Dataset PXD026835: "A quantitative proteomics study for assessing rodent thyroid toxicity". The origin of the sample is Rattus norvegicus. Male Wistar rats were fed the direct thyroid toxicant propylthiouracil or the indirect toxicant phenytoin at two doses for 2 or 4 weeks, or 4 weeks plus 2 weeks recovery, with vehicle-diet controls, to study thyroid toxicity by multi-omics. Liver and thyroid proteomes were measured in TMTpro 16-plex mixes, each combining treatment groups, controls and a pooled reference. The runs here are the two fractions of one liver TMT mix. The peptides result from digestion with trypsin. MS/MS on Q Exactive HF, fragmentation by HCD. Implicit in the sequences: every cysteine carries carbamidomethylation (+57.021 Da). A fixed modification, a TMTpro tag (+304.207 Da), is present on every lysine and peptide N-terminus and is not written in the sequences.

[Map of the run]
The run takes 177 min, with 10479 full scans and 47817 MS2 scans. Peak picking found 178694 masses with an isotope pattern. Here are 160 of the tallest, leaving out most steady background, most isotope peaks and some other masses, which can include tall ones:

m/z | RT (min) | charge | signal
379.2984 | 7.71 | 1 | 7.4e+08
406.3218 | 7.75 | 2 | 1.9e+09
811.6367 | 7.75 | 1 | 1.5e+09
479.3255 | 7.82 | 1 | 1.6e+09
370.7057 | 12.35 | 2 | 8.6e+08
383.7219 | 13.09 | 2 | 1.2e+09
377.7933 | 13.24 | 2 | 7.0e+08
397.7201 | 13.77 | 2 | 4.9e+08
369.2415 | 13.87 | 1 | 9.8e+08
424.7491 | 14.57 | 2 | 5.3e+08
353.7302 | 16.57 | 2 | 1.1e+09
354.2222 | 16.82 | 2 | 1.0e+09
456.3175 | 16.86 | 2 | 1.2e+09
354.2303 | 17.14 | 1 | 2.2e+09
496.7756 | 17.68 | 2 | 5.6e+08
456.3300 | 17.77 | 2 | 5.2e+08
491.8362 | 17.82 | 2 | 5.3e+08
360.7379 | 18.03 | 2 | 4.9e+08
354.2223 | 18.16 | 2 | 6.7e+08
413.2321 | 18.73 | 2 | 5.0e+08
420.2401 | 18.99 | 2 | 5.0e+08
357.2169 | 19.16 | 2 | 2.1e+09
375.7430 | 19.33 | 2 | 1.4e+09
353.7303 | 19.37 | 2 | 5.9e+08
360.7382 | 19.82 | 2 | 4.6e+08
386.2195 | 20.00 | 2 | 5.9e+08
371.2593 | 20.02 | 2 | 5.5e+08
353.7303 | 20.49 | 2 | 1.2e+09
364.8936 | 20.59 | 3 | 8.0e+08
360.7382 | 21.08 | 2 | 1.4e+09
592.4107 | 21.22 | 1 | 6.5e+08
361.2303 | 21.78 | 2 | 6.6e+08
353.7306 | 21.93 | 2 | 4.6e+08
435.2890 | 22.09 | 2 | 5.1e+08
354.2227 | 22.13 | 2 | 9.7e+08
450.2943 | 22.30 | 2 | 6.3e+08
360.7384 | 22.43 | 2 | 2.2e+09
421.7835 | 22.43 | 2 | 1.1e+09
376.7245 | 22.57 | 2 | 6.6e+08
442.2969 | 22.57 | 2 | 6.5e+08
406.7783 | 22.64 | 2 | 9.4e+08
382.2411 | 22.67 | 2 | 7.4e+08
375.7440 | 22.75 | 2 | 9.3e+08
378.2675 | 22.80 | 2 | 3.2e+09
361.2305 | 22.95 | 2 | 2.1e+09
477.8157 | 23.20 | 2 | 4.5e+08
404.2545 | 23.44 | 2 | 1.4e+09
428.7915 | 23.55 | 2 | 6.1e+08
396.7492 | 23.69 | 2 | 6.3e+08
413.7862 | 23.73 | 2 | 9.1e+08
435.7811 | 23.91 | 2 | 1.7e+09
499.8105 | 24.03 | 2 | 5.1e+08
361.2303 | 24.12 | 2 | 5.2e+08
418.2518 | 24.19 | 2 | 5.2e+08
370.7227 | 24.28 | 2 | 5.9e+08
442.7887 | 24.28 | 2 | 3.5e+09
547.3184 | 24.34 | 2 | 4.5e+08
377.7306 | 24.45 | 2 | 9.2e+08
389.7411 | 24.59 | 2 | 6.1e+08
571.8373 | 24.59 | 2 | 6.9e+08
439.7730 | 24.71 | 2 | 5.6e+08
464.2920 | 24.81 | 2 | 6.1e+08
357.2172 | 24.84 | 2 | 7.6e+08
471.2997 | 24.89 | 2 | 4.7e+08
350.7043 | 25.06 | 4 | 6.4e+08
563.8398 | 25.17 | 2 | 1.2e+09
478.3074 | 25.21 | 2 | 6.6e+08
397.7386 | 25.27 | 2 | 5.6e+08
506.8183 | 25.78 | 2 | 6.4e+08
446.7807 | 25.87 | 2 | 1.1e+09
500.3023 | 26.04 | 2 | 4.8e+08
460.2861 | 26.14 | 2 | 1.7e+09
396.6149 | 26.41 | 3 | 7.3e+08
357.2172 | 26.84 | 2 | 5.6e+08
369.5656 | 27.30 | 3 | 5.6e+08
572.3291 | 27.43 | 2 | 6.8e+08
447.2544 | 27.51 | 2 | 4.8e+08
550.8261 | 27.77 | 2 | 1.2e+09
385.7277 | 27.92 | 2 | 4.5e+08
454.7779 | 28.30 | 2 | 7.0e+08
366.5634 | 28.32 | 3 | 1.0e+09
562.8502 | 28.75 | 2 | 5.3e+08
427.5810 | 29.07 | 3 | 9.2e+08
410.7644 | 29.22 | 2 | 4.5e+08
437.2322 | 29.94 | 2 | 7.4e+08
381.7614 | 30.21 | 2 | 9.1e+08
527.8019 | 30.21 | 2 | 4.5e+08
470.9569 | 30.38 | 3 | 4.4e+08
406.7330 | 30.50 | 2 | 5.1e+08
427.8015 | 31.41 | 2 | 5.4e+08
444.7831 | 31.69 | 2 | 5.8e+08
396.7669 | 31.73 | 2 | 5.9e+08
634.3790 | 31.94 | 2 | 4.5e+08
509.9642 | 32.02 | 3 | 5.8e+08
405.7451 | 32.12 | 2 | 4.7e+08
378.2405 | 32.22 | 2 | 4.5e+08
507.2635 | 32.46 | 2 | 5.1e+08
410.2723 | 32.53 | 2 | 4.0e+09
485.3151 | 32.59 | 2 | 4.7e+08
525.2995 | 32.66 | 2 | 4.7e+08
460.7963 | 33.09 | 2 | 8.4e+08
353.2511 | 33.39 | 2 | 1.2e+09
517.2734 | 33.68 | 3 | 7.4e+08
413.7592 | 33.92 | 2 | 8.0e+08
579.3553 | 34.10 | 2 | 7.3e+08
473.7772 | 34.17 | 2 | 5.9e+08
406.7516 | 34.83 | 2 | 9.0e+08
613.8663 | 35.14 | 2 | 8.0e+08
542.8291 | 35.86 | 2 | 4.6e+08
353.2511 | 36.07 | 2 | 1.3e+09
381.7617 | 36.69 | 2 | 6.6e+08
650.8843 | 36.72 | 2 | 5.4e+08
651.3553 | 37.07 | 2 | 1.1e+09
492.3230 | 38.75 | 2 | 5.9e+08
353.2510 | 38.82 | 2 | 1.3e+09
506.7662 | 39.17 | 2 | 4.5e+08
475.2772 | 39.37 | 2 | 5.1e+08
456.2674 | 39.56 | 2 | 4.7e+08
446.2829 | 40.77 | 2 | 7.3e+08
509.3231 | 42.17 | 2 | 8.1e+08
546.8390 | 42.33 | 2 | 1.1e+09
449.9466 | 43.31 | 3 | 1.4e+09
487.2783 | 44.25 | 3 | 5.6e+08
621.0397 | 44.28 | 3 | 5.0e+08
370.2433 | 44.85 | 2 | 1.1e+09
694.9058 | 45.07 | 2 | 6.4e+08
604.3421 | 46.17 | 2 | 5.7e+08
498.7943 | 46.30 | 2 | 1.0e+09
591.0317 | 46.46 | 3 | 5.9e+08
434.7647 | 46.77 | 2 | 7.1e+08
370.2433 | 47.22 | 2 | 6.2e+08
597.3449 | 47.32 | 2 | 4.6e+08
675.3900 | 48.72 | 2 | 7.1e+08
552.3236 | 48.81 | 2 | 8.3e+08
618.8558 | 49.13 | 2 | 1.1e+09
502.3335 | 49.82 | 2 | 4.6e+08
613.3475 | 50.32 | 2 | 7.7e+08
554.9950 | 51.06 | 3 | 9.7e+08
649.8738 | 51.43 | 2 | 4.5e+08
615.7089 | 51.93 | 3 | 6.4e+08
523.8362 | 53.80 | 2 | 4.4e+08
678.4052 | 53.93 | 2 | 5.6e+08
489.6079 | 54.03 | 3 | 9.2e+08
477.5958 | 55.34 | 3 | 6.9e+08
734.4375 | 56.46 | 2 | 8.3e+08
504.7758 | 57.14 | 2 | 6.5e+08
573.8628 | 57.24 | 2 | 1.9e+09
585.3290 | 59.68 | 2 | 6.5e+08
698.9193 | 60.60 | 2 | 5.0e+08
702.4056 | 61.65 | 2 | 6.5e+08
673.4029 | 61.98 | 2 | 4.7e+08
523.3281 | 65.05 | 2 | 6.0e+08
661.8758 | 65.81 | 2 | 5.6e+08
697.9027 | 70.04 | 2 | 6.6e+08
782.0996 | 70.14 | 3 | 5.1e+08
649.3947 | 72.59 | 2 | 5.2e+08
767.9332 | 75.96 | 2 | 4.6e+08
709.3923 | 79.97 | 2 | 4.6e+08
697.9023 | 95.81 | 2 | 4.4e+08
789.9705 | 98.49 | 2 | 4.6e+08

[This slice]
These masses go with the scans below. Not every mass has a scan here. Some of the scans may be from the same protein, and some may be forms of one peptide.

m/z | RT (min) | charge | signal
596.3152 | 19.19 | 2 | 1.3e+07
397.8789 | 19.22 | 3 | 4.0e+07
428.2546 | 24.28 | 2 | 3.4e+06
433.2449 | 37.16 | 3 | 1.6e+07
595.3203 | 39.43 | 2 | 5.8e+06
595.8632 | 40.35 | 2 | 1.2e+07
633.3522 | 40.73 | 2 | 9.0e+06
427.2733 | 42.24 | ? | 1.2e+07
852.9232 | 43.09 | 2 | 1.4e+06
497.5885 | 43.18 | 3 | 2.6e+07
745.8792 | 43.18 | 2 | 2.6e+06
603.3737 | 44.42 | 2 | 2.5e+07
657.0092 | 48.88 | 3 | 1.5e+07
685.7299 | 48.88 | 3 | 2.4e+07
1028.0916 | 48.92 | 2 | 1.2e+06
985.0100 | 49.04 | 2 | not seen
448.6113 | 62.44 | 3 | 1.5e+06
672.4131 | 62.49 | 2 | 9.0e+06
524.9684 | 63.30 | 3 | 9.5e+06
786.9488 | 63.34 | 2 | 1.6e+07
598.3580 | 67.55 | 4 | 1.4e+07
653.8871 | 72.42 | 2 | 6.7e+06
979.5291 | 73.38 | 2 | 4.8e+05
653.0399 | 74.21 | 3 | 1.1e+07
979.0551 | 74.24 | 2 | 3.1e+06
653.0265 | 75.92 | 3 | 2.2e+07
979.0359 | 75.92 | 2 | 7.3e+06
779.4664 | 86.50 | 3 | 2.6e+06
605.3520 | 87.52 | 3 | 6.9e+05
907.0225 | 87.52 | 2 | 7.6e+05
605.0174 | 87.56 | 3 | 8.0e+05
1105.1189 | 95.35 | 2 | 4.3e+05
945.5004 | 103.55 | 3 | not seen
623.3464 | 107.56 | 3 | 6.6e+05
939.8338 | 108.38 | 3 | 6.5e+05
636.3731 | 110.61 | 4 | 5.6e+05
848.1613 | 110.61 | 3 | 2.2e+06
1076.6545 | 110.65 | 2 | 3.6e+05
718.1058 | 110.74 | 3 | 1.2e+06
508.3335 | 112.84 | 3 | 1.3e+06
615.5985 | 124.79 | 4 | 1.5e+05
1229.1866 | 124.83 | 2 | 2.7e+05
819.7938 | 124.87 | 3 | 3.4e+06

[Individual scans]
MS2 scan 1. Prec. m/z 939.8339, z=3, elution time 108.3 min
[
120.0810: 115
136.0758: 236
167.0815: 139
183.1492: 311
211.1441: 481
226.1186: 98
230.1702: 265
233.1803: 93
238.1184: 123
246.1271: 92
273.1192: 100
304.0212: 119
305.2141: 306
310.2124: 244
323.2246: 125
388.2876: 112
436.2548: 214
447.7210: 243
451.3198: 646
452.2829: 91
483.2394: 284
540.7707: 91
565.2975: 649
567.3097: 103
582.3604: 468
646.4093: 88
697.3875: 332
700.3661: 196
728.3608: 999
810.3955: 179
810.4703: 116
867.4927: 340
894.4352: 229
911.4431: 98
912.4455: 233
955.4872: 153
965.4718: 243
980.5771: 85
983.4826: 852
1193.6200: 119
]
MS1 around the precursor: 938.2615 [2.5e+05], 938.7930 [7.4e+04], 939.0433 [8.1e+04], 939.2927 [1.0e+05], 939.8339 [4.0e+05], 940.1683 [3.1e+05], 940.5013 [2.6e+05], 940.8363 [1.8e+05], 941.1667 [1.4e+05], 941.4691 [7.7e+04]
ID: MEYPSAPLVIGNTCLGLDMK (0.99)
Source protein: Aldehyde oxidase 3 (Aox3, Q5QE80)
Ions assigned: 136.08 imm Y, 183.15 int(PL-28), 211.14 int(PL), 273.12 int(GNT), 305.21 whole tag, 310.21 int(PLV), 436.25 b1, 451.32 y1, 565.30 b2, 582.36 y2, 697.39 y3, 700.37 a3, 728.36 b3, 810.47 y4, 867.49 y5, 894.44 b5-18, 912.45 b5, 955.49 a6, 965.47 b6-18, 980.58 y6, 983.48 b6, 1193.62 b8

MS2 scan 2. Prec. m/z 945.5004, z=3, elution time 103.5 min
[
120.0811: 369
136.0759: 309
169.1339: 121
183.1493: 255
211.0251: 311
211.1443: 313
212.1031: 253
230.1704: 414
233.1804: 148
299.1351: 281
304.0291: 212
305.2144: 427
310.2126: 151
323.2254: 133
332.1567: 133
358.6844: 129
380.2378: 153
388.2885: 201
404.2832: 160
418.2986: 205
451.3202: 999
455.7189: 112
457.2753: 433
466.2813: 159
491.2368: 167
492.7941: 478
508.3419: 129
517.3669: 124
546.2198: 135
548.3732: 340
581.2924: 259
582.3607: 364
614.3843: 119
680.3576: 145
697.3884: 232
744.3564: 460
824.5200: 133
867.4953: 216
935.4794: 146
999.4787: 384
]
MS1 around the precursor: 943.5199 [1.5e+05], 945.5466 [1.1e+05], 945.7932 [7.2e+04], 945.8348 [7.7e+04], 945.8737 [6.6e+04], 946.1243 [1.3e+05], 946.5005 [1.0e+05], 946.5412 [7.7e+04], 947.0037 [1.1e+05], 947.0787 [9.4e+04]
ID: M(ox)EYPSAPLVIGNTCLGLDMK selected as M+1 (0.90)
Source protein: Aldehyde oxidase 3 (Aox3, Q5QE80)
Ions assigned: 136.08 imm Y, 305.21 whole tag, 310.21 int(PLV), 451.32 y1, 581.29 b2, 582.36 y2, 680.36 y3-17, 697.39 y3, 744.36 b3, 867.50 y5, 935.48 b6-64, 999.48 b6

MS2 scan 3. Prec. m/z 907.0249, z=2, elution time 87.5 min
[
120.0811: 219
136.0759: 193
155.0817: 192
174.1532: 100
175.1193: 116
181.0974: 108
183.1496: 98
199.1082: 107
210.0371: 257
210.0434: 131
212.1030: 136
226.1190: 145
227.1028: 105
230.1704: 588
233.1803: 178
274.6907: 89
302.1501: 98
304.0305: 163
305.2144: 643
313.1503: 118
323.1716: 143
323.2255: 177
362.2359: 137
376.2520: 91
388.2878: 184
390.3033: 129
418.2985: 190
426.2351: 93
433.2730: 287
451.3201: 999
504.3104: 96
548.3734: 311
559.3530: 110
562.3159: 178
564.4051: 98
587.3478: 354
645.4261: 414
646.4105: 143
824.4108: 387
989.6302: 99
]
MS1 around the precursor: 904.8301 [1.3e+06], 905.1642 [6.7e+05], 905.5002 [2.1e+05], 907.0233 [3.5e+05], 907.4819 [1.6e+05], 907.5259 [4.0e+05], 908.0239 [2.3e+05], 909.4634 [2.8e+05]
ID: QEFDPTNLIK (0.99)
Source protein: Aldehyde oxidase 3 (Aox3, Q5QE80)
Ions assigned: 120.08 imm F, 305.21 whole tag, 313.15 int(PTN), 426.24 int(PTNL), 433.27 b1, 451.32 y1, 562.32 b2, 564.41 y2, 824.41 b4, 989.63 y6

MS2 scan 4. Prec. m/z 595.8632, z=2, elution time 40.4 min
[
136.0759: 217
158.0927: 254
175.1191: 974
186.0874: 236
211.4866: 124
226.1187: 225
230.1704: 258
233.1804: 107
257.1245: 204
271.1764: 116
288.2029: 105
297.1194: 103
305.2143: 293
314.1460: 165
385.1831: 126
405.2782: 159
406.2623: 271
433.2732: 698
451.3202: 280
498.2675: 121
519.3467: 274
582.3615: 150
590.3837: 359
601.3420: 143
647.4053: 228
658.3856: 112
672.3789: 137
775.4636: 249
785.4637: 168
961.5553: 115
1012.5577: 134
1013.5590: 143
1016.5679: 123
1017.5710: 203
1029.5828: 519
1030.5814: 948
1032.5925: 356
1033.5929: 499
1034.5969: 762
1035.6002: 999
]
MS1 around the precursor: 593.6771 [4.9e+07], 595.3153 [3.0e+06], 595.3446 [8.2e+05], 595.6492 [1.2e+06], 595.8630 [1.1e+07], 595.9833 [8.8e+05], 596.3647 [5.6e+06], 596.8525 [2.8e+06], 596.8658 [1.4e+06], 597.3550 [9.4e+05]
ID: TLAGQQIR (0.99)
Source protein: Aldehyde oxidase 3 (Aox3, Q5QE80)
Ions assigned: 158.09 y1-17, 175.12 y1, 257.12 int(AGQ), 271.18 y2-17, 288.20 y2, 305.21 whole tag, 314.15 int(GQQ), 385.18 int(AGQQ), 406.26 b1, 519.35 b2, 590.38 b3, 601.34 y5, 647.41 b4, 672.38 y6, 775.46 b5, 785.46 y7

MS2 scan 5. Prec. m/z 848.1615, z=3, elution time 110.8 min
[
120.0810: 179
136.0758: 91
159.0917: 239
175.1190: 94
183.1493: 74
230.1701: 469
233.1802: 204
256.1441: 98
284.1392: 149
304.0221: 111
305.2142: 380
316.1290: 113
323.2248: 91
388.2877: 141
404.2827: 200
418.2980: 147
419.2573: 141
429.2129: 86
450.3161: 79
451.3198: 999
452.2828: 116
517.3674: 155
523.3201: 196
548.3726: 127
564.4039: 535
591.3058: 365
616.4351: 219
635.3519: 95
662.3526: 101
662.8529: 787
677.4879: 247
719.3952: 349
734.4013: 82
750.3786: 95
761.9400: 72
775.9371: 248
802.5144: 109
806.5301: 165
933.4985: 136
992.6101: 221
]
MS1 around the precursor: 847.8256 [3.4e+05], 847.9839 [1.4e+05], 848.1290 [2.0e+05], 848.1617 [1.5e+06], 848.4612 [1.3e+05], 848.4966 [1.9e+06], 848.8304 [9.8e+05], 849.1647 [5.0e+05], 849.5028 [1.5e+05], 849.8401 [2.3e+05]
ID: NGDGKEDLIWEILK (0.99)
Source protein: Serotransferrin (Tf, P12346)
Ions assigned: 159.09 imm W, 305.21 whole tag, 316.13 int(WE), 419.26 b1, 429.21 int(IWE), 451.32 y1, 564.40 y2, 591.31 b3, 662.85 b7^2+, 677.49 y3, 719.40 b8^2+, 734.40 int(DGKE), 775.94 b9^2+, 806.53 y4, 933.50 b11^2+, 992.61 y5

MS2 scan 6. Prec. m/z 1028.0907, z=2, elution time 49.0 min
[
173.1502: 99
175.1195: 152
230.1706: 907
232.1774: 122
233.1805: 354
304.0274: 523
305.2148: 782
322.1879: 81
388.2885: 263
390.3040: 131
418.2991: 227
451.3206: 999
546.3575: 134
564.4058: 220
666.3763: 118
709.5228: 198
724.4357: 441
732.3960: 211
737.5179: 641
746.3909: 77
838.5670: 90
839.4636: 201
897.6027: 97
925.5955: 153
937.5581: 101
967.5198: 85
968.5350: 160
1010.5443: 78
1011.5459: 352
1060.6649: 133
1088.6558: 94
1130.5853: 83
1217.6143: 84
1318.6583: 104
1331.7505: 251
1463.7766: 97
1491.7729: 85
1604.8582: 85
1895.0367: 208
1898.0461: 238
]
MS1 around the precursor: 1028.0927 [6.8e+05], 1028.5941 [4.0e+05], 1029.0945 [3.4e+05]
ID: KTSYQDCIK (0.99)
Source protein: Serotransferrin (Tf, P12346)
Ions assigned: 305.21 whole tag, 451.32 y1, 564.41 y2, 666.38 b6^2+, 709.52 a1, 724.44 y3, 737.52 b1, 746.39 b7^2+, 838.57 b2, 839.46 y4, 897.60 a3, 925.60 b3, 967.52 y5, 1060.66 a4, 1088.66 b4, 1130.59 y6, 1217.61 y7, 1318.66 y8, 1331.75 b6, 1463.78 a7, 1491.77 b7, 1604.86 b8

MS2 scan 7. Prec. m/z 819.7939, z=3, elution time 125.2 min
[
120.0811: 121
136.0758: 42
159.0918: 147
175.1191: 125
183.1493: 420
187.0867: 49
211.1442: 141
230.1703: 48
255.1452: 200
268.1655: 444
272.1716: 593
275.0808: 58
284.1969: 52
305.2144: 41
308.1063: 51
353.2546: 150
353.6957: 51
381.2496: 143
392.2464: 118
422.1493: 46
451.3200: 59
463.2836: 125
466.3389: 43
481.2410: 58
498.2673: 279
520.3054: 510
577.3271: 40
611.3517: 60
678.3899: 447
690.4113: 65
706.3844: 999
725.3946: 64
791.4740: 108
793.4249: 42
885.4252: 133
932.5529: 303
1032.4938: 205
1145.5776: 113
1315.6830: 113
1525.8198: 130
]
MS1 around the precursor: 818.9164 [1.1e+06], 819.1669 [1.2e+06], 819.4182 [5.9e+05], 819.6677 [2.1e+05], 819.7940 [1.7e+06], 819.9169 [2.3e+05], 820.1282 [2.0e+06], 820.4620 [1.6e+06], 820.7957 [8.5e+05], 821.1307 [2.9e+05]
ID: SAGWIIPIGLLFCNLPEPR (0.99)
Source protein: Serotransferrin (Tf, P12346)
Ions assigned: 120.08 imm F, 159.09 imm W, 175.12 y1, 183.15 int(IP-28), 211.14 int(IP), 255.15 y2-17, 268.17 int(PIG), 272.17 y2, 275.08 int(CN), 284.20 int(IGL), 305.21 whole tag, 308.11 int(FC), 381.25 int(IPIG), 392.25 b1, 422.15 int(FCN), 463.28 b2, 481.24 y4-17, 498.27 y4, 520.31 b3, 611.35 y5, 678.39 a4, 706.38 b4, 725.39 y6, 885.43 y7, 932.55 b6, 1032.49 y8, 1145.58 y9, 1315.68 y11, 1525.82 y13

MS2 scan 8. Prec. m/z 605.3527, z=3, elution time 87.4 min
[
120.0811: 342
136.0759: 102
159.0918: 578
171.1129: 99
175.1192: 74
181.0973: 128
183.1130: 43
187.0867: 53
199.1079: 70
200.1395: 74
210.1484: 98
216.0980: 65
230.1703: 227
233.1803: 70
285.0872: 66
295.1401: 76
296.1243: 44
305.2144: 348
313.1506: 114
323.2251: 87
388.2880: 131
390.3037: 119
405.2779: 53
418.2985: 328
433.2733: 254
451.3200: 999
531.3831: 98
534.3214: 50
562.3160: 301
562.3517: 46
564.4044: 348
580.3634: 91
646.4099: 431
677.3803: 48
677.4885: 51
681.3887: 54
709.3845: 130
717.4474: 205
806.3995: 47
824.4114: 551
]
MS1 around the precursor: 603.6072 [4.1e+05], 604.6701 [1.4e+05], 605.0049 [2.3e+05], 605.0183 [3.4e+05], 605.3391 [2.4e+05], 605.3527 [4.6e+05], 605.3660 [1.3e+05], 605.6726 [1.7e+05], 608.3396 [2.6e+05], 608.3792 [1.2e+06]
ID: QEFDPTNLIK selected as M+1 (0.99)
Source protein: Aldehyde oxidase 3 (Aox3, Q5QE80)
Ions assigned: 120.08 imm F, 171.11 int(PT-28), 181.10 int(PT-18), 199.11 int(PT), 216.10 int(TN), 295.14 int(PTN-18), 305.21 whole tag, 313.15 int(PTN), 405.28 a1, 433.27 b1, 451.32 y1, 534.32 a2, 562.32 b2, 564.40 y2, 677.49 y3, 681.39 a3, 709.38 b3, 806.40 b4-18, 824.41 b4

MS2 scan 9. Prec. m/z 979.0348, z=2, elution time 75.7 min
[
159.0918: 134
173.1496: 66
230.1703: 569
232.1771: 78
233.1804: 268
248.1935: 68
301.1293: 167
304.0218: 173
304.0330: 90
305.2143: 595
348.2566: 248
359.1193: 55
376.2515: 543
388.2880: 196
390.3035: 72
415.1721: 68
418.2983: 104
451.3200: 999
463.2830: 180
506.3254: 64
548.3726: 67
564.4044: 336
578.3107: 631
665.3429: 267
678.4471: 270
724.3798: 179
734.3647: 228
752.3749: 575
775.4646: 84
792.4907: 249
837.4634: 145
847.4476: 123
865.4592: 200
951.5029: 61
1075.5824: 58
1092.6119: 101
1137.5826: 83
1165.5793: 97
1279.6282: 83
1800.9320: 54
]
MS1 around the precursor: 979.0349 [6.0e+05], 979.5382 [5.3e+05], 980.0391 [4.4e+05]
ID: ASDSSINWNNLK (0.99)
Source protein: Serotransferrin (Tf, P12346)
Ions assigned: 159.09 imm W, 301.13 int(NW), 305.21 whole tag, 348.26 a1, 376.25 b1, 415.17 int(NWN), 451.32 y1, 463.28 b2, 564.40 y2, 578.31 b3, 665.34 b4, 678.45 y3, 724.38 a5, 734.36 b5-18, 752.37 b5, 775.46 y4-17, 792.49 y4, 837.46 a6, 847.45 b6-18, 865.46 b6, 1075.58 y6-17, 1092.61 y6, 1137.58 a8, 1165.58 b8, 1279.63 b9

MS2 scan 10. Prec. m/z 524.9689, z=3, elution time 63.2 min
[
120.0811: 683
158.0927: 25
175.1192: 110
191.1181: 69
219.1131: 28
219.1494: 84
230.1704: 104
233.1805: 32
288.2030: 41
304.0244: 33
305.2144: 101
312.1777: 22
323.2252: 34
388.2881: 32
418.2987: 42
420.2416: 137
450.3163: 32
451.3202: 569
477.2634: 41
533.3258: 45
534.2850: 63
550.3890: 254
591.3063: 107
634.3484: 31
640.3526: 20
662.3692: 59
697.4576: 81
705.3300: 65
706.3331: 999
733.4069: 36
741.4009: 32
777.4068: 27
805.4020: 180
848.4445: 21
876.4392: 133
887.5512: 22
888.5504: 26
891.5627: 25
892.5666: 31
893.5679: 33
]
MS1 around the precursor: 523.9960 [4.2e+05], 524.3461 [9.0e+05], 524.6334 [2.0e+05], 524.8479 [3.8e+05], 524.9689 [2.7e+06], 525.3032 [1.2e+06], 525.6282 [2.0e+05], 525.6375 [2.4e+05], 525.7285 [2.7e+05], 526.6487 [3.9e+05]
ID: DGGGDVAFVK (0.99)
Source protein: Serotransferrin (Tf, P12346)
Ions assigned: 120.08 imm F, 191.12 int(AF-28), 219.11 int(AF), 305.21 whole tag, 420.24 b1, 451.32 y1, 477.26 b2, 534.29 b3, 550.39 y2, 591.31 b4, 697.46 y3, 706.33 b5, 777.41 a6, 805.40 b6, 848.44 a7, 876.44 b7

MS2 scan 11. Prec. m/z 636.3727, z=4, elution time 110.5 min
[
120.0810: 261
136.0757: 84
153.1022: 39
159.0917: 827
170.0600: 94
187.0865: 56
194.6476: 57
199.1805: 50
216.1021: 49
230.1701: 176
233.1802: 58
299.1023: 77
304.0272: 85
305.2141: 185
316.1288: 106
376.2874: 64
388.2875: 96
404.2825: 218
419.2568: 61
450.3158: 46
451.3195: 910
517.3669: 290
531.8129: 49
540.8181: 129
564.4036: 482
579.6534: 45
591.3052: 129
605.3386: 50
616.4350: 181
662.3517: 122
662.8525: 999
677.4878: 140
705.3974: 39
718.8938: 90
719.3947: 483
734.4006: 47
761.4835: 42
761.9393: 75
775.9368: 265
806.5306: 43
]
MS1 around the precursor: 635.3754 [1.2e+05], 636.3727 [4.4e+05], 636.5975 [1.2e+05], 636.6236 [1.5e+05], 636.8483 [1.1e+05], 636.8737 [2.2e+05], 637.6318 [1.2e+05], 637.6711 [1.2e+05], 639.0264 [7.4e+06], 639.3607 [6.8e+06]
Same neutral mass as scan 5, at another charge and at about the same time. Shared peaks include that scan's b3, b7^2+, b8^2+, b9^2+, y1, y2, y3 and y4.
ID: NGDGKEDLIWEILK (0.99)
Source protein: Serotransferrin (Tf, P12346)
Ions assigned: 159.09 imm W, 305.21 whole tag, 316.13 int(WE), 419.26 b1, 451.32 y1, 531.81 b5-18^2+, 540.82 b5^2+, 564.40 y2, 591.31 b3, 605.34 b6^2+, 662.85 b7^2+, 677.49 y3, 719.39 b8^2+, 734.40 int(DGKE), 775.94 b9^2+, 806.53 y4

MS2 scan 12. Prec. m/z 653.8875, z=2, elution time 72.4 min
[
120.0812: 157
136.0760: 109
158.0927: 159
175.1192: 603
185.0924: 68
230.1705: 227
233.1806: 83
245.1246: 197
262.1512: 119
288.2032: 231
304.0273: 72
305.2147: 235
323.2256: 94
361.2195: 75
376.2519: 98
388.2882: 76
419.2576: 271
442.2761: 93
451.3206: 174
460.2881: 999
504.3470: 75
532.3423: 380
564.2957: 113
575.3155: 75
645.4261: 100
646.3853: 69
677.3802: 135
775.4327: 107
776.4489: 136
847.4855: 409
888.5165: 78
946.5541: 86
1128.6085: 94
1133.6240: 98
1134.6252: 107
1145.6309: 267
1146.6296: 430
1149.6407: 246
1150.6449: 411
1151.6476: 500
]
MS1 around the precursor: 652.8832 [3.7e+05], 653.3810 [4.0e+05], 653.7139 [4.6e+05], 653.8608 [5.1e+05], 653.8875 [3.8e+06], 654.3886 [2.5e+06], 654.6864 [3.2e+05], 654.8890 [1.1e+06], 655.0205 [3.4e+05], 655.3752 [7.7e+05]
ID: NILSDVVSR (0.99)
Source protein: Aldehyde oxidase 3 (Aox3, Q5QE80)
Ions assigned: 158.09 y1-17, 175.12 y1, 245.12 y2-17, 262.15 y2, 305.21 whole tag, 361.22 y3, 419.26 b1, 442.28 y4-18, 460.29 y4, 504.35 a2, 532.34 b2, 575.32 y5, 645.43 b3, 775.43 y7, 847.49 b5, 888.52 y8, 946.55 b6

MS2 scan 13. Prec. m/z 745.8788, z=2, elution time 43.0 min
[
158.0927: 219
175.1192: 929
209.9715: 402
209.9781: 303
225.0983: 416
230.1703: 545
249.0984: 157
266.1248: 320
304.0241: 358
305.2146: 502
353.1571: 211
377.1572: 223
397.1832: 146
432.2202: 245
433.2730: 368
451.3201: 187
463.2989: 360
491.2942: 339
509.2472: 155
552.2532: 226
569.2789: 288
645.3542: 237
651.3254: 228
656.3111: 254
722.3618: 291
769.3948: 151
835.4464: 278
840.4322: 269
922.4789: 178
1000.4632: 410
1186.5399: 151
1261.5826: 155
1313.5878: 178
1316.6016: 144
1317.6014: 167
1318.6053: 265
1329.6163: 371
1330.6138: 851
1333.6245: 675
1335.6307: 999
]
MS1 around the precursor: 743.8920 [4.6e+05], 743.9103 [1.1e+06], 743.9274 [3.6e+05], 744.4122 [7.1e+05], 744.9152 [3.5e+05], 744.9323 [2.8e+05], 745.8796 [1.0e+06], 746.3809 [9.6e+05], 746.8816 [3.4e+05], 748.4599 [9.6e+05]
ID: WCALSHQER (0.99)
Source protein: Serotransferrin (Tf, P12346)
Ions assigned: 158.09 y1-17, 175.12 y1, 305.21 whole tag, 353.16 int(SHQ), 432.22 y3, 463.30 a1, 491.29 b1, 552.25 y4-17, 569.28 y4, 651.33 b2, 656.31 y5, 722.36 b3, 769.39 y6, 835.45 b4, 840.43 y7, 922.48 b5, 1000.46 y8

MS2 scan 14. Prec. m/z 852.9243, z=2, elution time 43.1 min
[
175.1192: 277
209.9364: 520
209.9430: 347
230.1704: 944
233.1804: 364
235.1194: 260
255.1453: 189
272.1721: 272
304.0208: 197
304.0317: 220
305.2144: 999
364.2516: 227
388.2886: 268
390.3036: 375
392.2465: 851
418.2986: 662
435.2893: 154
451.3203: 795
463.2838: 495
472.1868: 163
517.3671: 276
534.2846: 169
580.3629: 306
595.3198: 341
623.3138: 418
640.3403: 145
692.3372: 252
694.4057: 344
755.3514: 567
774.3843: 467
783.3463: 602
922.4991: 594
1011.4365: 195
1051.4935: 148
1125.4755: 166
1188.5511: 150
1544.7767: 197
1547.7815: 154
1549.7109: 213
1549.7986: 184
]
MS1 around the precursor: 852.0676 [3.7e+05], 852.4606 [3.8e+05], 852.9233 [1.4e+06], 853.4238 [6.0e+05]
ID: SACCPMNEK (0.99)
Source protein: Aldehyde oxidase 3 (Aox3, Q5QE80)
Ions assigned: 305.21 whole tag, 364.25 a1, 392.25 b1, 435.29 a2, 451.32 y1, 463.28 b2, 472.19 int(PMNE), 580.36 y2, 595.32 a3, 623.31 b3, 694.41 y3, 755.35 a4, 783.35 b4, 922.50 y5, 1011.44 b6, 1125.48 b7

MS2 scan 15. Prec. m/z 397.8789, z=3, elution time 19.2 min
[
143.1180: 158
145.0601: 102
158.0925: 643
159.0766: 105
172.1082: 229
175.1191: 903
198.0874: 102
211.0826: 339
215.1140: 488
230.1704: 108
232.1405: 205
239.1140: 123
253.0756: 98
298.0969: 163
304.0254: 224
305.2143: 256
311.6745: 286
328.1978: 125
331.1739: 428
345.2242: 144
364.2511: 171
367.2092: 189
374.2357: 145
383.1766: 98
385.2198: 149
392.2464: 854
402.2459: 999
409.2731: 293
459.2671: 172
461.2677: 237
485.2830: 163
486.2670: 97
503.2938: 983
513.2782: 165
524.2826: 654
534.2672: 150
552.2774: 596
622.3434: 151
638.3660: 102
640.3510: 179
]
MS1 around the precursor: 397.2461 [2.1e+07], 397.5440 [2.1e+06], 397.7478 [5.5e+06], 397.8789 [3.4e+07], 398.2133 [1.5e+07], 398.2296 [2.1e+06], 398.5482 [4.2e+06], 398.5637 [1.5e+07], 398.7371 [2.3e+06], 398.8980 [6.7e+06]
ID: SCHTGLGR (0.99)
Source protein: Serotransferrin (Tf, P12346)
Ions assigned: 158.09 y1-17, 159.08 int(TG), 175.12 y1, 215.11 y2-17, 232.14 y2, 239.11 int(HT), 298.10 int(CH), 305.21 whole tag, 311.67 y6-18^2+, 328.20 y3-17, 345.22 y3, 364.25 a1, 385.22 y4-17, 392.25 b1, 402.25 y4, 485.28 y5-18, 486.27 y5-17, 503.29 y5, 524.28 a2, 534.27 b2-18, 552.28 b2, 622.34 y6-18, 640.35 y6

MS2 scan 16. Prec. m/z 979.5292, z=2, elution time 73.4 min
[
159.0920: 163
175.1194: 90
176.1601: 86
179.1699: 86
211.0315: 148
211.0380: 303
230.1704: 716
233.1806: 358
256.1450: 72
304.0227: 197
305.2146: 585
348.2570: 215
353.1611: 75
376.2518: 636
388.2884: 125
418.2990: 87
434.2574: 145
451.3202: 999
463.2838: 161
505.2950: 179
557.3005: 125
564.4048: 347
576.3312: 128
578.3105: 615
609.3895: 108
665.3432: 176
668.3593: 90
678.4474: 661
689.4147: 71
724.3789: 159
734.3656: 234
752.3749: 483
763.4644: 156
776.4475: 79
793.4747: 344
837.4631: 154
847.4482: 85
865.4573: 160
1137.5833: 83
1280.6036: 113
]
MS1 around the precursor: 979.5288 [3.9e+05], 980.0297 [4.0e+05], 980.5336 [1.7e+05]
Against scan 9, this peptide measures about 0.99 Da heavier. Shared peaks include scan 9's b2, b3, b4, b5, b6, y1, y2 and y3. Moved by the same mass: scan 9's b9 to 1280.60, y4 to 793.47.
ID: ASDSSINWN(deam)NLK (0.99)
Source protein: Serotransferrin (Tf, P12346)
Ions assigned: 159.09 imm W, 305.21 whole tag, 348.26 a1, 376.25 b1, 451.32 y1, 463.28 b2, 564.40 y2, 578.31 b3, 665.34 b4, 678.45 y3, 724.38 a5, 734.37 b5-18, 752.37 b5, 776.45 y4-17, 793.47 y4, 837.46 a6, 847.45 b6-18, 865.46 b6, 1280.60 b9

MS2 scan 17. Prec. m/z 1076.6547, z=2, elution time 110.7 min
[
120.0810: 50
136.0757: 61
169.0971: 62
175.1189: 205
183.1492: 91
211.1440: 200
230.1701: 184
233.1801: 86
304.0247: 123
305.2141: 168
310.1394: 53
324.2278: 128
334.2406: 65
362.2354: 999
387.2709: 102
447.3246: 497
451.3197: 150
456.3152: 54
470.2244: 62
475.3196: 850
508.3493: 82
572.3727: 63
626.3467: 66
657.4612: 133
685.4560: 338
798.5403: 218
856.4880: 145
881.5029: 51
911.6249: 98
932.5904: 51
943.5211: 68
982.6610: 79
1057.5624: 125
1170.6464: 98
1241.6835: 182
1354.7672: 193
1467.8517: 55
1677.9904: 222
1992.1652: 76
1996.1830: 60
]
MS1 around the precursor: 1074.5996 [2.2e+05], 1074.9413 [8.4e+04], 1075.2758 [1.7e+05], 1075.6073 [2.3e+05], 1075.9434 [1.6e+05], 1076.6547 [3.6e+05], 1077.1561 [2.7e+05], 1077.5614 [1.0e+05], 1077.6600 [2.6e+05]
ID: GLPLILAINSPATAEVIR (0.99)
Source protein: Aldehyde oxidase 3 (Aox3, Q5QE80)
Ions assigned: 169.10 int(PA), 175.12 y1, 183.15 int(LP-28), 211.14 int(LP), 305.21 whole tag, 324.23 int(LPL), 334.24 a1, 362.24 b1, 387.27 y3, 447.32 a2, 470.22 int(PATAE), 475.32 b2, 508.35 int(PLILA), 572.37 b3, 657.46 a4, 685.46 b4, 798.54 b5, 856.49 y8, 911.62 b6, 943.52 y9, 982.66 b7, 1057.56 y10, 1170.65 y11, 1241.68 y12, 1354.77 y13, 1467.85 y14, 1677.99 y16

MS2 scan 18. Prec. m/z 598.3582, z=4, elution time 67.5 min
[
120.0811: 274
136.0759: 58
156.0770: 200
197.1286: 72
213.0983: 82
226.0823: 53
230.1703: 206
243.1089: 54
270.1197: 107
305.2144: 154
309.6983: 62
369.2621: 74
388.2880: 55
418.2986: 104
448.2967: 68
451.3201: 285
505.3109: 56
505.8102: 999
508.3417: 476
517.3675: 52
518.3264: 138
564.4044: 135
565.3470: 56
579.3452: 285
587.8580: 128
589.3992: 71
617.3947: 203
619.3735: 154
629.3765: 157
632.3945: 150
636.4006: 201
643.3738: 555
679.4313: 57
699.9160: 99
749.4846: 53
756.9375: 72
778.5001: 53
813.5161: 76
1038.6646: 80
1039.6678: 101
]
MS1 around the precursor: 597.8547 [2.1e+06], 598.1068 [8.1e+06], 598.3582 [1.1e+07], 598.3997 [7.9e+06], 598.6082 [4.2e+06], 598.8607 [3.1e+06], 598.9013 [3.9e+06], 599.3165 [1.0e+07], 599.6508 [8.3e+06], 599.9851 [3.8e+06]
ID: KGTDFQLNQLQGK selected as M+1 (0.99)
Source protein: Serotransferrin (Tf, P12346)
Ions assigned: 120.08 imm F, 243.11 int(NQ), 305.21 whole tag, 369.26 b1^2+, 448.30 b3^2+, 451.32 y1, 505.81 b4^2+, 508.34 y2, 579.35 b5^2+, 619.37 y3-17, 636.40 y3, 643.37 b6^2+, 699.92 b7^2+, 749.48 y4, 756.94 b8^2+

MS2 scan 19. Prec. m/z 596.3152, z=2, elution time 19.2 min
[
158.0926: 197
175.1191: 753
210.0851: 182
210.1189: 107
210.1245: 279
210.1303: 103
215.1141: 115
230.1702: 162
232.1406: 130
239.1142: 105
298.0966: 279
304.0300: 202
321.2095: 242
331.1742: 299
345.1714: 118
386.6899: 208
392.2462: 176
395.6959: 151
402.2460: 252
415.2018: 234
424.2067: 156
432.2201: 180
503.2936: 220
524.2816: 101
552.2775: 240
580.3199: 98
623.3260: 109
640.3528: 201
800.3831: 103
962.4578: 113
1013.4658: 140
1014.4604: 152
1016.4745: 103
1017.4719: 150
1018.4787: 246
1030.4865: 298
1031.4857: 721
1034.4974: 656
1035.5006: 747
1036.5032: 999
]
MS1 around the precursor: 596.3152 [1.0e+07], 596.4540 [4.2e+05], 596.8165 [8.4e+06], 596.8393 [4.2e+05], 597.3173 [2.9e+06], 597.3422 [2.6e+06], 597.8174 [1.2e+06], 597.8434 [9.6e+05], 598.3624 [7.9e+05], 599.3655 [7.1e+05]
The same neutral mass as scan 15, at another charge and at about the same time. Shared peaks include that scan's b1, b2, y1, y2, y4, y5 and y6.
ID: SCHTGLGR (0.99)
Source protein: Serotransferrin (Tf, P12346)
Ions assigned: 158.09 y1-17, 175.12 y1, 215.11 y2-17, 232.14 y2, 386.69 b4-18^2+, 392.25 b1, 395.70 b4^2+, 402.25 y4, 415.20 b5-18^2+, 424.21 b5^2+, 503.29 y5, 524.28 a2, 552.28 b2, 623.33 y6-17, 640.35 y6, 800.38 y7

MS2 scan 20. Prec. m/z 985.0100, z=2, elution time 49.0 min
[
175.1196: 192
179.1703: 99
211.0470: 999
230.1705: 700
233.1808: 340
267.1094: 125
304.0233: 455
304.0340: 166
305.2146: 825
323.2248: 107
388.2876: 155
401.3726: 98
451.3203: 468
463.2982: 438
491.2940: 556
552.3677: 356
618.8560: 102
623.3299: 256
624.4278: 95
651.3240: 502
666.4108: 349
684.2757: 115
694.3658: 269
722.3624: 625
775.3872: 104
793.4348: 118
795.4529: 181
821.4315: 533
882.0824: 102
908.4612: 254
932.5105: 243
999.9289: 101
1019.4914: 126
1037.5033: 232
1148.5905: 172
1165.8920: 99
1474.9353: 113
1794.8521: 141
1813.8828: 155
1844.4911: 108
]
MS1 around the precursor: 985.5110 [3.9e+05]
ID: WCAVSEHENTK (0.99)
Source protein: Serotransferrin (Tf, P12346)
Ions assigned: 267.11 int(EH), 305.21 whole tag, 451.32 y1, 463.30 a1, 491.29 b1, 552.37 y2, 623.33 a2, 651.32 b2, 666.41 y3, 694.37 a3, 722.36 b3, 793.43 a4, 795.45 y4, 821.43 b4, 908.46 b5, 932.51 y5, 1019.49 b6-18, 1037.50 b6, 1148.59 y7

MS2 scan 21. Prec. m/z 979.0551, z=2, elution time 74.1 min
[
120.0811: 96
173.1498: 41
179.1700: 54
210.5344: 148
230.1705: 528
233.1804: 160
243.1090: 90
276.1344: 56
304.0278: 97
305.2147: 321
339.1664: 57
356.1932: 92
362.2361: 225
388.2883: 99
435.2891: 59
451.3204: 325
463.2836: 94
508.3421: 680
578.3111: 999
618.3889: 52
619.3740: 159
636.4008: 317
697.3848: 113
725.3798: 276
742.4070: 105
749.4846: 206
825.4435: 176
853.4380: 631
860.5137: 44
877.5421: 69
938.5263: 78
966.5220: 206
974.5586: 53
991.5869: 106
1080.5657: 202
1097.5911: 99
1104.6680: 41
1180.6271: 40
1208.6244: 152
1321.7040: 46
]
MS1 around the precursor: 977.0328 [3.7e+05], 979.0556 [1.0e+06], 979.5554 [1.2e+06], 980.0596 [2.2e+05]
ID: GTDFQLNQLQGK (0.99)
Source protein: Serotransferrin (Tf, P12346)
Ions assigned: 120.08 imm F, 243.11 int(NQ), 276.13 int(FQ), 305.21 whole tag, 356.19 int(QLN), 362.24 b1, 435.29 a2, 451.32 y1, 463.28 b2, 508.34 y2, 578.31 b3, 618.39 y3-18, 619.37 y3-17, 636.40 y3, 697.38 a4, 725.38 b4, 749.48 y4, 825.44 a5, 853.44 b5, 860.51 y5-17, 877.54 y5, 938.53 a6, 966.52 b6, 974.56 y6-17, 991.59 y6, 1080.57 b7, 1104.67 y7, 1180.63 a8, 1208.62 b8, 1321.70 b9

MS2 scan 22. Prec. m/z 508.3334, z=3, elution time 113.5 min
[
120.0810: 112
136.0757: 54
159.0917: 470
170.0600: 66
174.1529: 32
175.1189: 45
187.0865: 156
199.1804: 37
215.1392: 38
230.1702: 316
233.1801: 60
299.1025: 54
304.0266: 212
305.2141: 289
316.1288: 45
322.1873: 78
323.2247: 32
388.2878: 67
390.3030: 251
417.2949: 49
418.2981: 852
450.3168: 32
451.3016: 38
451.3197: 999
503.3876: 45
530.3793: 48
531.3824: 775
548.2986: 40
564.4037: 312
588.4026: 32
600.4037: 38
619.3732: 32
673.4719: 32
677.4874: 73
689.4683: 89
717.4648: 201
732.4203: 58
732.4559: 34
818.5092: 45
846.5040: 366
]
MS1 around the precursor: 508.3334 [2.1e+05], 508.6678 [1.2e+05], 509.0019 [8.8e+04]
ID: IIWELIK (0.50); else LIWEILK (0.50)
These differ only by I and L, which have the same mass.
Source protein: Serotransferrin (Tf, P12346) (or a close relative)
Ions assigned (best match): 159.09 imm W, 305.21 whole tag, 316.13 int(WE), 390.30 a1, 418.30 b1, 451.32 y1, 503.39 a2, 531.38 b2, 564.40 y2, 677.49 y3, 689.47 a3, 717.46 b3, 818.51 a4, 846.50 b4

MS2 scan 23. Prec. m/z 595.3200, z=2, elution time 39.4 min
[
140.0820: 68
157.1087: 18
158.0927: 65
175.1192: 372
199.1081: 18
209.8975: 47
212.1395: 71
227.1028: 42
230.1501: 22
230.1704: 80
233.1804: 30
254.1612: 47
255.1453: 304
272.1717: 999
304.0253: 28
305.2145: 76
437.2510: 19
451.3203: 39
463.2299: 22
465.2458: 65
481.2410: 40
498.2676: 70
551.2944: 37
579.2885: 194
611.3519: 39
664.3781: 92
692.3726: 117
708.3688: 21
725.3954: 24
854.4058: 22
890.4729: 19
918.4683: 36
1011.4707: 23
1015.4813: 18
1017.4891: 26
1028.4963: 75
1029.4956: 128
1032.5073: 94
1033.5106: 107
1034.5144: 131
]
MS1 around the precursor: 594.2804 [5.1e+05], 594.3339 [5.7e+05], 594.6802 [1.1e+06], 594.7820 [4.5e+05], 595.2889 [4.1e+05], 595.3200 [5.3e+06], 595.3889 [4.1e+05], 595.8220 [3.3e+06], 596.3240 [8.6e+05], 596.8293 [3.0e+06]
Relative to scan 7, this peptide measures about 1267.73 Da lighter. Recurring here: that scan's y1, y2, y4, y5 and y6.
ID: CNLPEPR (0.98)
Source protein: Serotransferrin (Tf, P12346)
Ions assigned: 157.11 y1-18, 158.09 y1-17, 175.12 y1, 199.11 int(PE-28), 227.10 int(PE), 254.16 y2-18, 255.15 y2-17, 272.17 y2, 305.21 whole tag, 437.25 a1, 465.25 b1, 481.24 y4-17, 498.27 y4, 551.29 a2, 579.29 b2, 611.35 y5, 664.38 a3, 692.37 b3, 708.37 y6-17, 725.40 y6, 890.47 a5, 918.47 b5

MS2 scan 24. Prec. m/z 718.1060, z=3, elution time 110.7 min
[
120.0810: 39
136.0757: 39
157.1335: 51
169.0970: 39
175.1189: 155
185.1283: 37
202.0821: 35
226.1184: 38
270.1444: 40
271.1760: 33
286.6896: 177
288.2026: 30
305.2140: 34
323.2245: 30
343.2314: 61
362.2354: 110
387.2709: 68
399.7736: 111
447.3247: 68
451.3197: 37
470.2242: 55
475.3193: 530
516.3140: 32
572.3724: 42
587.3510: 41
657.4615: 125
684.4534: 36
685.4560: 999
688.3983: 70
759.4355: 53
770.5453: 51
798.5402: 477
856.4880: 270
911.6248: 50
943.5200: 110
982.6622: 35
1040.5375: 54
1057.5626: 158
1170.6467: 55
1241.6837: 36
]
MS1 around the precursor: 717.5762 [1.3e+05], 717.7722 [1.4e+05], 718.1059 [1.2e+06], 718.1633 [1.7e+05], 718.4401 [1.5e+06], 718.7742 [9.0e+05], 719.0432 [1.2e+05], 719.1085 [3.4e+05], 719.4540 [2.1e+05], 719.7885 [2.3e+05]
The same neutral mass as scan 17, at another charge and at about the same time. The peaks in common include that scan's b7, y1, y3, y8, y9, y10, y11 and y12.
ID: GLPLILAINSPATAEVIR (0.99)
Source protein: Aldehyde oxidase 3 (Aox3, Q5QE80)
Ions assigned: 157.13 int(LA-28), 169.10 int(PA), 175.12 y1, 185.13 int(LA), 202.08 int(NS), 270.14 int(PAT), 271.18 y2-17, 288.20 y2, 305.21 whole tag, 362.24 b1, 387.27 y3, 447.32 a2, 470.22 int(PATAE), 475.32 b2, 516.31 y4, 572.37 b3, 587.35 y5, 657.46 a4, 685.46 b4, 688.40 y6, 759.44 y7, 770.55 a5, 798.54 b5, 856.49 y8, 911.62 b6, 943.52 y9, 982.66 b7, 1040.54 y10-17, 1057.56 y10, 1170.65 y11, 1241.68 y12

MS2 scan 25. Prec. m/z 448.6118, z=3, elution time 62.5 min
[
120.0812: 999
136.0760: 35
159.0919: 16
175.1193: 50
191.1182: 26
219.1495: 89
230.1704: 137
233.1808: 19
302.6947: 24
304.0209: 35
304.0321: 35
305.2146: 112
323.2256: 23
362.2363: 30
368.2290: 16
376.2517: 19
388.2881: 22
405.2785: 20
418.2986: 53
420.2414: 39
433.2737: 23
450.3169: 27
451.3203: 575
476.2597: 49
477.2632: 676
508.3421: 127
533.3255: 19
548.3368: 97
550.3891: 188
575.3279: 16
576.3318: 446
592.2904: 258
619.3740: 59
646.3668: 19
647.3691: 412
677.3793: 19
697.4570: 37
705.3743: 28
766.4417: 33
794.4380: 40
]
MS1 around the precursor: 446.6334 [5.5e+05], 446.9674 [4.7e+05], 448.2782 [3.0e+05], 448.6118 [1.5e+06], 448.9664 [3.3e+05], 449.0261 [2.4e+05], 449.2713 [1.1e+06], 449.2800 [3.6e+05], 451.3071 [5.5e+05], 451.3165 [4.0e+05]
Relative to scan 10, the neutral mass is about 229.07 Da lighter. The peaks in common include that scan's y1, y2 and y3. Moved by the same mass: scan 10's b4 to 362.24 (b1 here), b5 to 477.26 (b2 here), b6 to 576.33 (b3 here), b7 to 647.37 (b4 here).
ID: GDVAFVK (0.99)
Source protein: Serotransferrin (Tf, P12346)
Ions assigned: 120.08 imm F, 305.21 whole tag, 362.24 b1, 451.32 y1, 477.26 b2, 548.34 a3, 550.39 y2, 576.33 b3, 619.37 a4, 647.37 b4, 697.46 y3, 766.44 a5, 794.44 b5

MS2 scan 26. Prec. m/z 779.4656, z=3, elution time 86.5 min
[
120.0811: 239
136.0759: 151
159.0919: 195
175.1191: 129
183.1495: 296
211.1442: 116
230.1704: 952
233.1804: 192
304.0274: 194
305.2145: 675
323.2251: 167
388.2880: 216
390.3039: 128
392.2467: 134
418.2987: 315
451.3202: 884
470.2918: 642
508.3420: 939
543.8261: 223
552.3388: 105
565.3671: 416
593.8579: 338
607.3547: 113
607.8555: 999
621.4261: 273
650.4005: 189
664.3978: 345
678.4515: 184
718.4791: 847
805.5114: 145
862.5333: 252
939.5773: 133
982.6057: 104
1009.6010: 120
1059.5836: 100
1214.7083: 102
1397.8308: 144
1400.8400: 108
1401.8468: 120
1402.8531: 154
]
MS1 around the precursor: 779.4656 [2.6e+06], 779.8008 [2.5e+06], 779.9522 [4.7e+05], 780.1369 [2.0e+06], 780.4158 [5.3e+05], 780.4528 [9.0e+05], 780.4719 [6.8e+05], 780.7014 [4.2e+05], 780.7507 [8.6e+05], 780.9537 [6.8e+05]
ID: SKDFQLFGSPLGK (0.99)
Source protein: Serotransferrin (Tf, P12346)
Ions assigned: 120.08 imm F, 183.15 int(PL-28), 211.14 int(PL), 305.21 whole tag, 392.25 b1, 451.32 y1, 470.29 b3^2+, 508.34 y2, 543.83 b4^2+, 607.86 b5^2+, 621.43 y3, 664.40 b6^2+, 718.48 y4, 805.51 y5, 862.53 y6, 939.58 b3, 1009.60 y7, 1214.71 b5

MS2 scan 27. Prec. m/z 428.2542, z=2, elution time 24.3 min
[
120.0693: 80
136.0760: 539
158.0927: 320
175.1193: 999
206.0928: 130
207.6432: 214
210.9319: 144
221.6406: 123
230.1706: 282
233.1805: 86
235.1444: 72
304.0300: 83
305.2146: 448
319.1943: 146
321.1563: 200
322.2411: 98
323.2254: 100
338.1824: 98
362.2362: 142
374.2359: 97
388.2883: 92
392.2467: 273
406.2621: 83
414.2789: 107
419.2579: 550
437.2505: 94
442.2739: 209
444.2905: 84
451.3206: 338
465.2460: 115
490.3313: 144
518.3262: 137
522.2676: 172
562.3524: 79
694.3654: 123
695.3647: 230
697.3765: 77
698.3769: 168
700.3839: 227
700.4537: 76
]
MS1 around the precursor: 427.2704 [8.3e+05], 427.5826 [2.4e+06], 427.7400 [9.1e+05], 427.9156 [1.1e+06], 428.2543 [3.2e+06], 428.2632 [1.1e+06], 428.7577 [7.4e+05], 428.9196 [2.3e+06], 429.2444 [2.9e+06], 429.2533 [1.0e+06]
ID: none found

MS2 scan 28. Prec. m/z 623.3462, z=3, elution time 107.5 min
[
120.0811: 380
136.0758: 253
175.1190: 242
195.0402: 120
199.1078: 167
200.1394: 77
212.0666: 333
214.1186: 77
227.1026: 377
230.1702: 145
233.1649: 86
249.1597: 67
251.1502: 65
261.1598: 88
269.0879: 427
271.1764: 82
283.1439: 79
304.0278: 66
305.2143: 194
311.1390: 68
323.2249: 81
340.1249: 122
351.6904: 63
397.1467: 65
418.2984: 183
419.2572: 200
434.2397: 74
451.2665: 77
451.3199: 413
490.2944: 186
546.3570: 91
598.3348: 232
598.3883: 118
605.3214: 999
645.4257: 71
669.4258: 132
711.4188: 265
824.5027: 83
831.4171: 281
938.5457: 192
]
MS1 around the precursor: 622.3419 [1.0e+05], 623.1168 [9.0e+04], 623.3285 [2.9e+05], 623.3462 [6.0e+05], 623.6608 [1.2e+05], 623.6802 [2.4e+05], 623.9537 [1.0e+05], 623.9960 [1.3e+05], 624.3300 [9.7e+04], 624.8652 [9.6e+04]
ID: NADPEVNLLFYLR (0.99)
Source protein: Aldehyde oxidase 3 (Aox3, Q5QE80)
Ions assigned: 120.08 imm F, 136.08 imm Y, 175.12 y1, 199.11 int(PE-28), 214.12 int(VN), 227.10 int(PE), 233.16 int(LF-28), 261.16 int(LF), 271.18 y2-17, 283.14 int(FY-28), 305.21 whole tag, 311.14 int(FY), 419.26 b1, 434.24 y3-17, 451.27 y3, 490.29 b2, 598.33 y4, 605.32 b3, 711.42 y5, 824.50 y6, 831.42 b5, 938.55 y7

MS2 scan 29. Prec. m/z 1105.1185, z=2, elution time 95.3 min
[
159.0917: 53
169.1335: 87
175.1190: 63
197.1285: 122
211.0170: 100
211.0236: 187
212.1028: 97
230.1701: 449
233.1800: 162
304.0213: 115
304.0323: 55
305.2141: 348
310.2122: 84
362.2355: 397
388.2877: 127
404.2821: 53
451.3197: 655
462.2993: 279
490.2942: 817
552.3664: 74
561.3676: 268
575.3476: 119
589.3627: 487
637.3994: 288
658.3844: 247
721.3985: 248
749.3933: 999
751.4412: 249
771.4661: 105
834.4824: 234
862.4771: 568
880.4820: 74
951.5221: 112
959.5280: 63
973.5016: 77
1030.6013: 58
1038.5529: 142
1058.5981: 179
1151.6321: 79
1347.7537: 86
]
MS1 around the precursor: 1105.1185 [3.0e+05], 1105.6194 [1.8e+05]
ID: GQVCLPVISAENWK (0.99)
Source protein: Ubiquitin-conjugating enzyme E2L 3 (Ube2l3, A0ABK0LLL1)
Ions assigned: 159.09 imm W, 169.13 int(PV-28), 197.13 int(PV), 305.21 whole tag, 310.21 int(LPV), 362.24 b1, 451.32 y1, 462.30 a2, 490.29 b2, 561.37 a3, 589.36 b3, 637.40 y2, 721.40 a4, 749.39 b4, 751.44 y3, 834.48 a5, 862.48 b5, 880.48 y4, 951.52 y5, 959.53 b6, 1030.60 a7, 1038.55 y6, 1058.60 b7, 1151.63 y7, 1347.75 y9

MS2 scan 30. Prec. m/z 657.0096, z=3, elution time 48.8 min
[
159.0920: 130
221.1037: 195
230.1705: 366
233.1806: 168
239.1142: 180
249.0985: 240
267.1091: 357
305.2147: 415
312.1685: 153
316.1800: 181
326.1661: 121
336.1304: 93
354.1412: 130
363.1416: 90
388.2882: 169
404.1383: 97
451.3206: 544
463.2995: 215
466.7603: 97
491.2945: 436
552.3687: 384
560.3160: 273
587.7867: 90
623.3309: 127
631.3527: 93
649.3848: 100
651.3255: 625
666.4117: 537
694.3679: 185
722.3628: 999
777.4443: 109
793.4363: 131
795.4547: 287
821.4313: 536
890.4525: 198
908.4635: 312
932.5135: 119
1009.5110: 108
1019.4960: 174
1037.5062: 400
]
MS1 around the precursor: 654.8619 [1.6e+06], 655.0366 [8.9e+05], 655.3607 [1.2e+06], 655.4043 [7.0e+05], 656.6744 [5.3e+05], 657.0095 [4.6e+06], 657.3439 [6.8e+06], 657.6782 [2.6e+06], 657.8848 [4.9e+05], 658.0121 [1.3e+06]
Same neutral mass as scan 20, at another charge and at about the same time. Shared peaks include scan 20's b4, b5, b6, y1, y2, y3, y4 and y5.
ID: WCAVSEHENTK (0.99)
Source protein: Serotransferrin (Tf, P12346)
Ions assigned: 159.09 imm W, 239.11 int(EH-28), 249.10 int(EH-18), 267.11 int(EH), 305.21 whole tag, 336.13 int(SEH-18), 354.14 int(SEH), 451.32 y1, 463.30 a1, 466.76 y5^2+, 491.29 b1, 552.37 y2, 587.79 b7^2+, 623.33 a2, 649.38 y3-17, 651.33 b2, 666.41 y3, 694.37 a3, 722.36 b3, 777.44 y4-18, 793.44 a4, 795.45 y4, 821.43 b4, 890.45 b5-18, 908.46 b5, 932.51 y5, 1009.51 a6, 1019.50 b6-18, 1037.51 b6

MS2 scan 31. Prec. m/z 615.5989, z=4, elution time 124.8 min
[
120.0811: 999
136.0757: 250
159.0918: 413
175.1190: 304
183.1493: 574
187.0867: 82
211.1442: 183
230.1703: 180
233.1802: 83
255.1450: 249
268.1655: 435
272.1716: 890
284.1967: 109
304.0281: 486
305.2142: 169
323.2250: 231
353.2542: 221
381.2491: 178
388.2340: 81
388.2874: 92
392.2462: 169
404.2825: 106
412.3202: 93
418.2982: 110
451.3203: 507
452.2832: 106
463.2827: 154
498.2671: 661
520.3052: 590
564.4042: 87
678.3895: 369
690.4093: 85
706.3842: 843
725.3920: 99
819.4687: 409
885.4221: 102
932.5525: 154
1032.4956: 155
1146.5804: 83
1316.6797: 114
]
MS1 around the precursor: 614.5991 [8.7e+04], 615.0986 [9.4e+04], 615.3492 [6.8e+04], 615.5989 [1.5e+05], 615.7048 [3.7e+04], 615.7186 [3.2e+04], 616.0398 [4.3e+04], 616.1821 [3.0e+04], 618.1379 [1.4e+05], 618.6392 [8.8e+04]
ID: SAGWIIPIGLLFCNLPEPR selected as M+2 (0.99)
Source protein: Serotransferrin (Tf, P12346)
Ions assigned: 120.08 imm F, 159.09 imm W, 175.12 y1, 183.15 int(IP-28), 211.14 int(IP), 255.15 y2-17, 268.17 int(PIG), 272.17 y2, 284.20 int(IGL), 305.21 whole tag, 381.25 int(IPIG), 392.25 b1, 463.28 b2, 498.27 y4, 520.31 b3, 678.39 a4, 706.38 b4, 725.39 y6, 819.47 b5, 885.42 y7, 932.55 b6, 1032.50 y8

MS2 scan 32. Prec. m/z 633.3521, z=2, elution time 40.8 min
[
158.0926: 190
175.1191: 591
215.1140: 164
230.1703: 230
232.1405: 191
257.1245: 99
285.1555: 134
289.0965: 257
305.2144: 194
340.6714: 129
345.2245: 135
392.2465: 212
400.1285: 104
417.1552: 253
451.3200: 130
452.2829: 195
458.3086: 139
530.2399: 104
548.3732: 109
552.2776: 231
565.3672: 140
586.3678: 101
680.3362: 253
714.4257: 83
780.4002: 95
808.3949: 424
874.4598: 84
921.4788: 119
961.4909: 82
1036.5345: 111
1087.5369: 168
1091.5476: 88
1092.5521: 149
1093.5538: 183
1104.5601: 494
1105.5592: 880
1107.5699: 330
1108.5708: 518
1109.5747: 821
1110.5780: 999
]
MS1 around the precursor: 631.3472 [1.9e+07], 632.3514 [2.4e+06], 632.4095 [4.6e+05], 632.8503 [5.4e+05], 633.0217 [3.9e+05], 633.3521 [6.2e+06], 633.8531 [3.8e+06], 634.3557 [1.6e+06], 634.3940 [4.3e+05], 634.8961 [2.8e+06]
ID: SCQQLIGR (0.85); else SCQQLLGR (0.15)
These differ only by I and L, which have the same mass.
Source protein: Aldehyde oxidase 3 (Aox3, Q5QE80) (or a close relative)
Ions assigned (best match): 158.09 y1-17, 175.12 y1, 215.11 y2-17, 232.14 y2, 305.21 whole tag, 345.22 y3, 392.25 b1, 417.16 int(CQQ), 458.31 y4, 530.24 int(CQQL), 552.28 b2, 586.37 y5, 680.34 b3, 714.43 y6, 780.40 a4, 808.39 b4, 874.46 y7, 921.48 b5

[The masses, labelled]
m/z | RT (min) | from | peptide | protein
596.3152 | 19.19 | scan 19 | SCHTGLGR | Tf
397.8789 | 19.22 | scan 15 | SCHTGLGR | Tf
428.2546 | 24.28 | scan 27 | not assigned | -
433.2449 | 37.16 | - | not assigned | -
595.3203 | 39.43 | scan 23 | CNLPEPR | Tf
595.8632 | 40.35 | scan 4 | TLAGQQIR | Aox3
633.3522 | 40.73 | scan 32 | SCQQLIGR | Aox3 (or a close relative)
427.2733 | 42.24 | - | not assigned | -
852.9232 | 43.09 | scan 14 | SACCPMNEK | Aox3
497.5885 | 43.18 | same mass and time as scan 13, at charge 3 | WCALSHQER | Tf
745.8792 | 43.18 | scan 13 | WCALSHQER | Tf
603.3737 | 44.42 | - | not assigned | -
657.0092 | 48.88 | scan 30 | WCAVSEHENTK | Tf
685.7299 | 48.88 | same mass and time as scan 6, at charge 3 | KTSYQDCIK | Tf
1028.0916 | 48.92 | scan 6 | KTSYQDCIK | Tf
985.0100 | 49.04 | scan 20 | WCAVSEHENTK | Tf
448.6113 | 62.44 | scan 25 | GDVAFVK | Tf
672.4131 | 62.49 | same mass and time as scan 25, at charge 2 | GDVAFVK | Tf
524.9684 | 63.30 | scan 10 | DGGGDVAFVK | Tf
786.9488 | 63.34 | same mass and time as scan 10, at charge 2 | DGGGDVAFVK | Tf
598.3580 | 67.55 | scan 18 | KGTDFQLNQLQGK selected as M+1 | Tf
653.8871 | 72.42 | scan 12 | NILSDVVSR | Aox3
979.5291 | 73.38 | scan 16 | ASDSSINWN(deam)NLK | Tf
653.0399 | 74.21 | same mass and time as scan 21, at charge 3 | GTDFQLNQLQGK | Tf
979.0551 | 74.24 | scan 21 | GTDFQLNQLQGK | Tf
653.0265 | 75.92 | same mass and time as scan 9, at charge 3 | ASDSSINWNNLK | Tf
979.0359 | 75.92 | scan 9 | ASDSSINWNNLK | Tf
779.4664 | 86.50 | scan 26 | SKDFQLFGSPLGK | Tf
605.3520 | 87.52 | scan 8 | QEFDPTNLIK selected as M+1 | Aox3
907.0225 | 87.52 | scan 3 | QEFDPTNLIK | Aox3
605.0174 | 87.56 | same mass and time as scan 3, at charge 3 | QEFDPTNLIK | Aox3
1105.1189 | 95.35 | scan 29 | GQVCLPVISAENWK | Ube2l3
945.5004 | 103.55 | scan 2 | M(ox)EYPSAPLVIGNTCLGLDMK selected as M+1 | Aox3
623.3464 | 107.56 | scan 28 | NADPEVNLLFYLR | Aox3
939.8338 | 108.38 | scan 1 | MEYPSAPLVIGNTCLGLDMK | Aox3
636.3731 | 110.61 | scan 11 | NGDGKEDLIWEILK | Tf
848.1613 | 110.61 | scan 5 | NGDGKEDLIWEILK | Tf
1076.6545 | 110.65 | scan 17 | GLPLILAINSPATAEVIR | Aox3
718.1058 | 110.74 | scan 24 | GLPLILAINSPATAEVIR | Aox3
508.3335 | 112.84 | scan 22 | IIWELIK (I or L uncertain) | Tf (or a close relative)
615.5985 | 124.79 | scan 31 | SAGWIIPIGLLFCNLPEPR selected as M+2 | Tf
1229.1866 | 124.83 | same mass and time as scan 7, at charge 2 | SAGWIIPIGLLFCNLPEPR | Tf
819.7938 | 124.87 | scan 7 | SAGWIIPIGLLFCNLPEPR | Tf

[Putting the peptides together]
- Scans 1, 2, 3, 4, 8, 12, 14, 17, 24, 28 and 32: 8 peptides of Aldehyde oxidase 3 (Aox3, Q5QE80). These scans cover residues 23-35, 171-179, 257-276, 317-325, 343-350, 475-482, 961-970 and 1290-1307 of its 1334 residues. 1 of the peptides could also come from a close relative.
- Scans 5, 6, 7, 9, 10, 11, 13, 15, 16, 18, 19, 20, 21, 22, 23, 25, 26, 30 and 31: 14 peptides of Serotransferrin (Tf, P12346). These scans cover residues 27-37, 61-69, 122-134, 136-162, 216-225, 274-287, 298-310, 362-370 and 455-466 of its 698 residues. 1 of the peptides could also come from a close relative.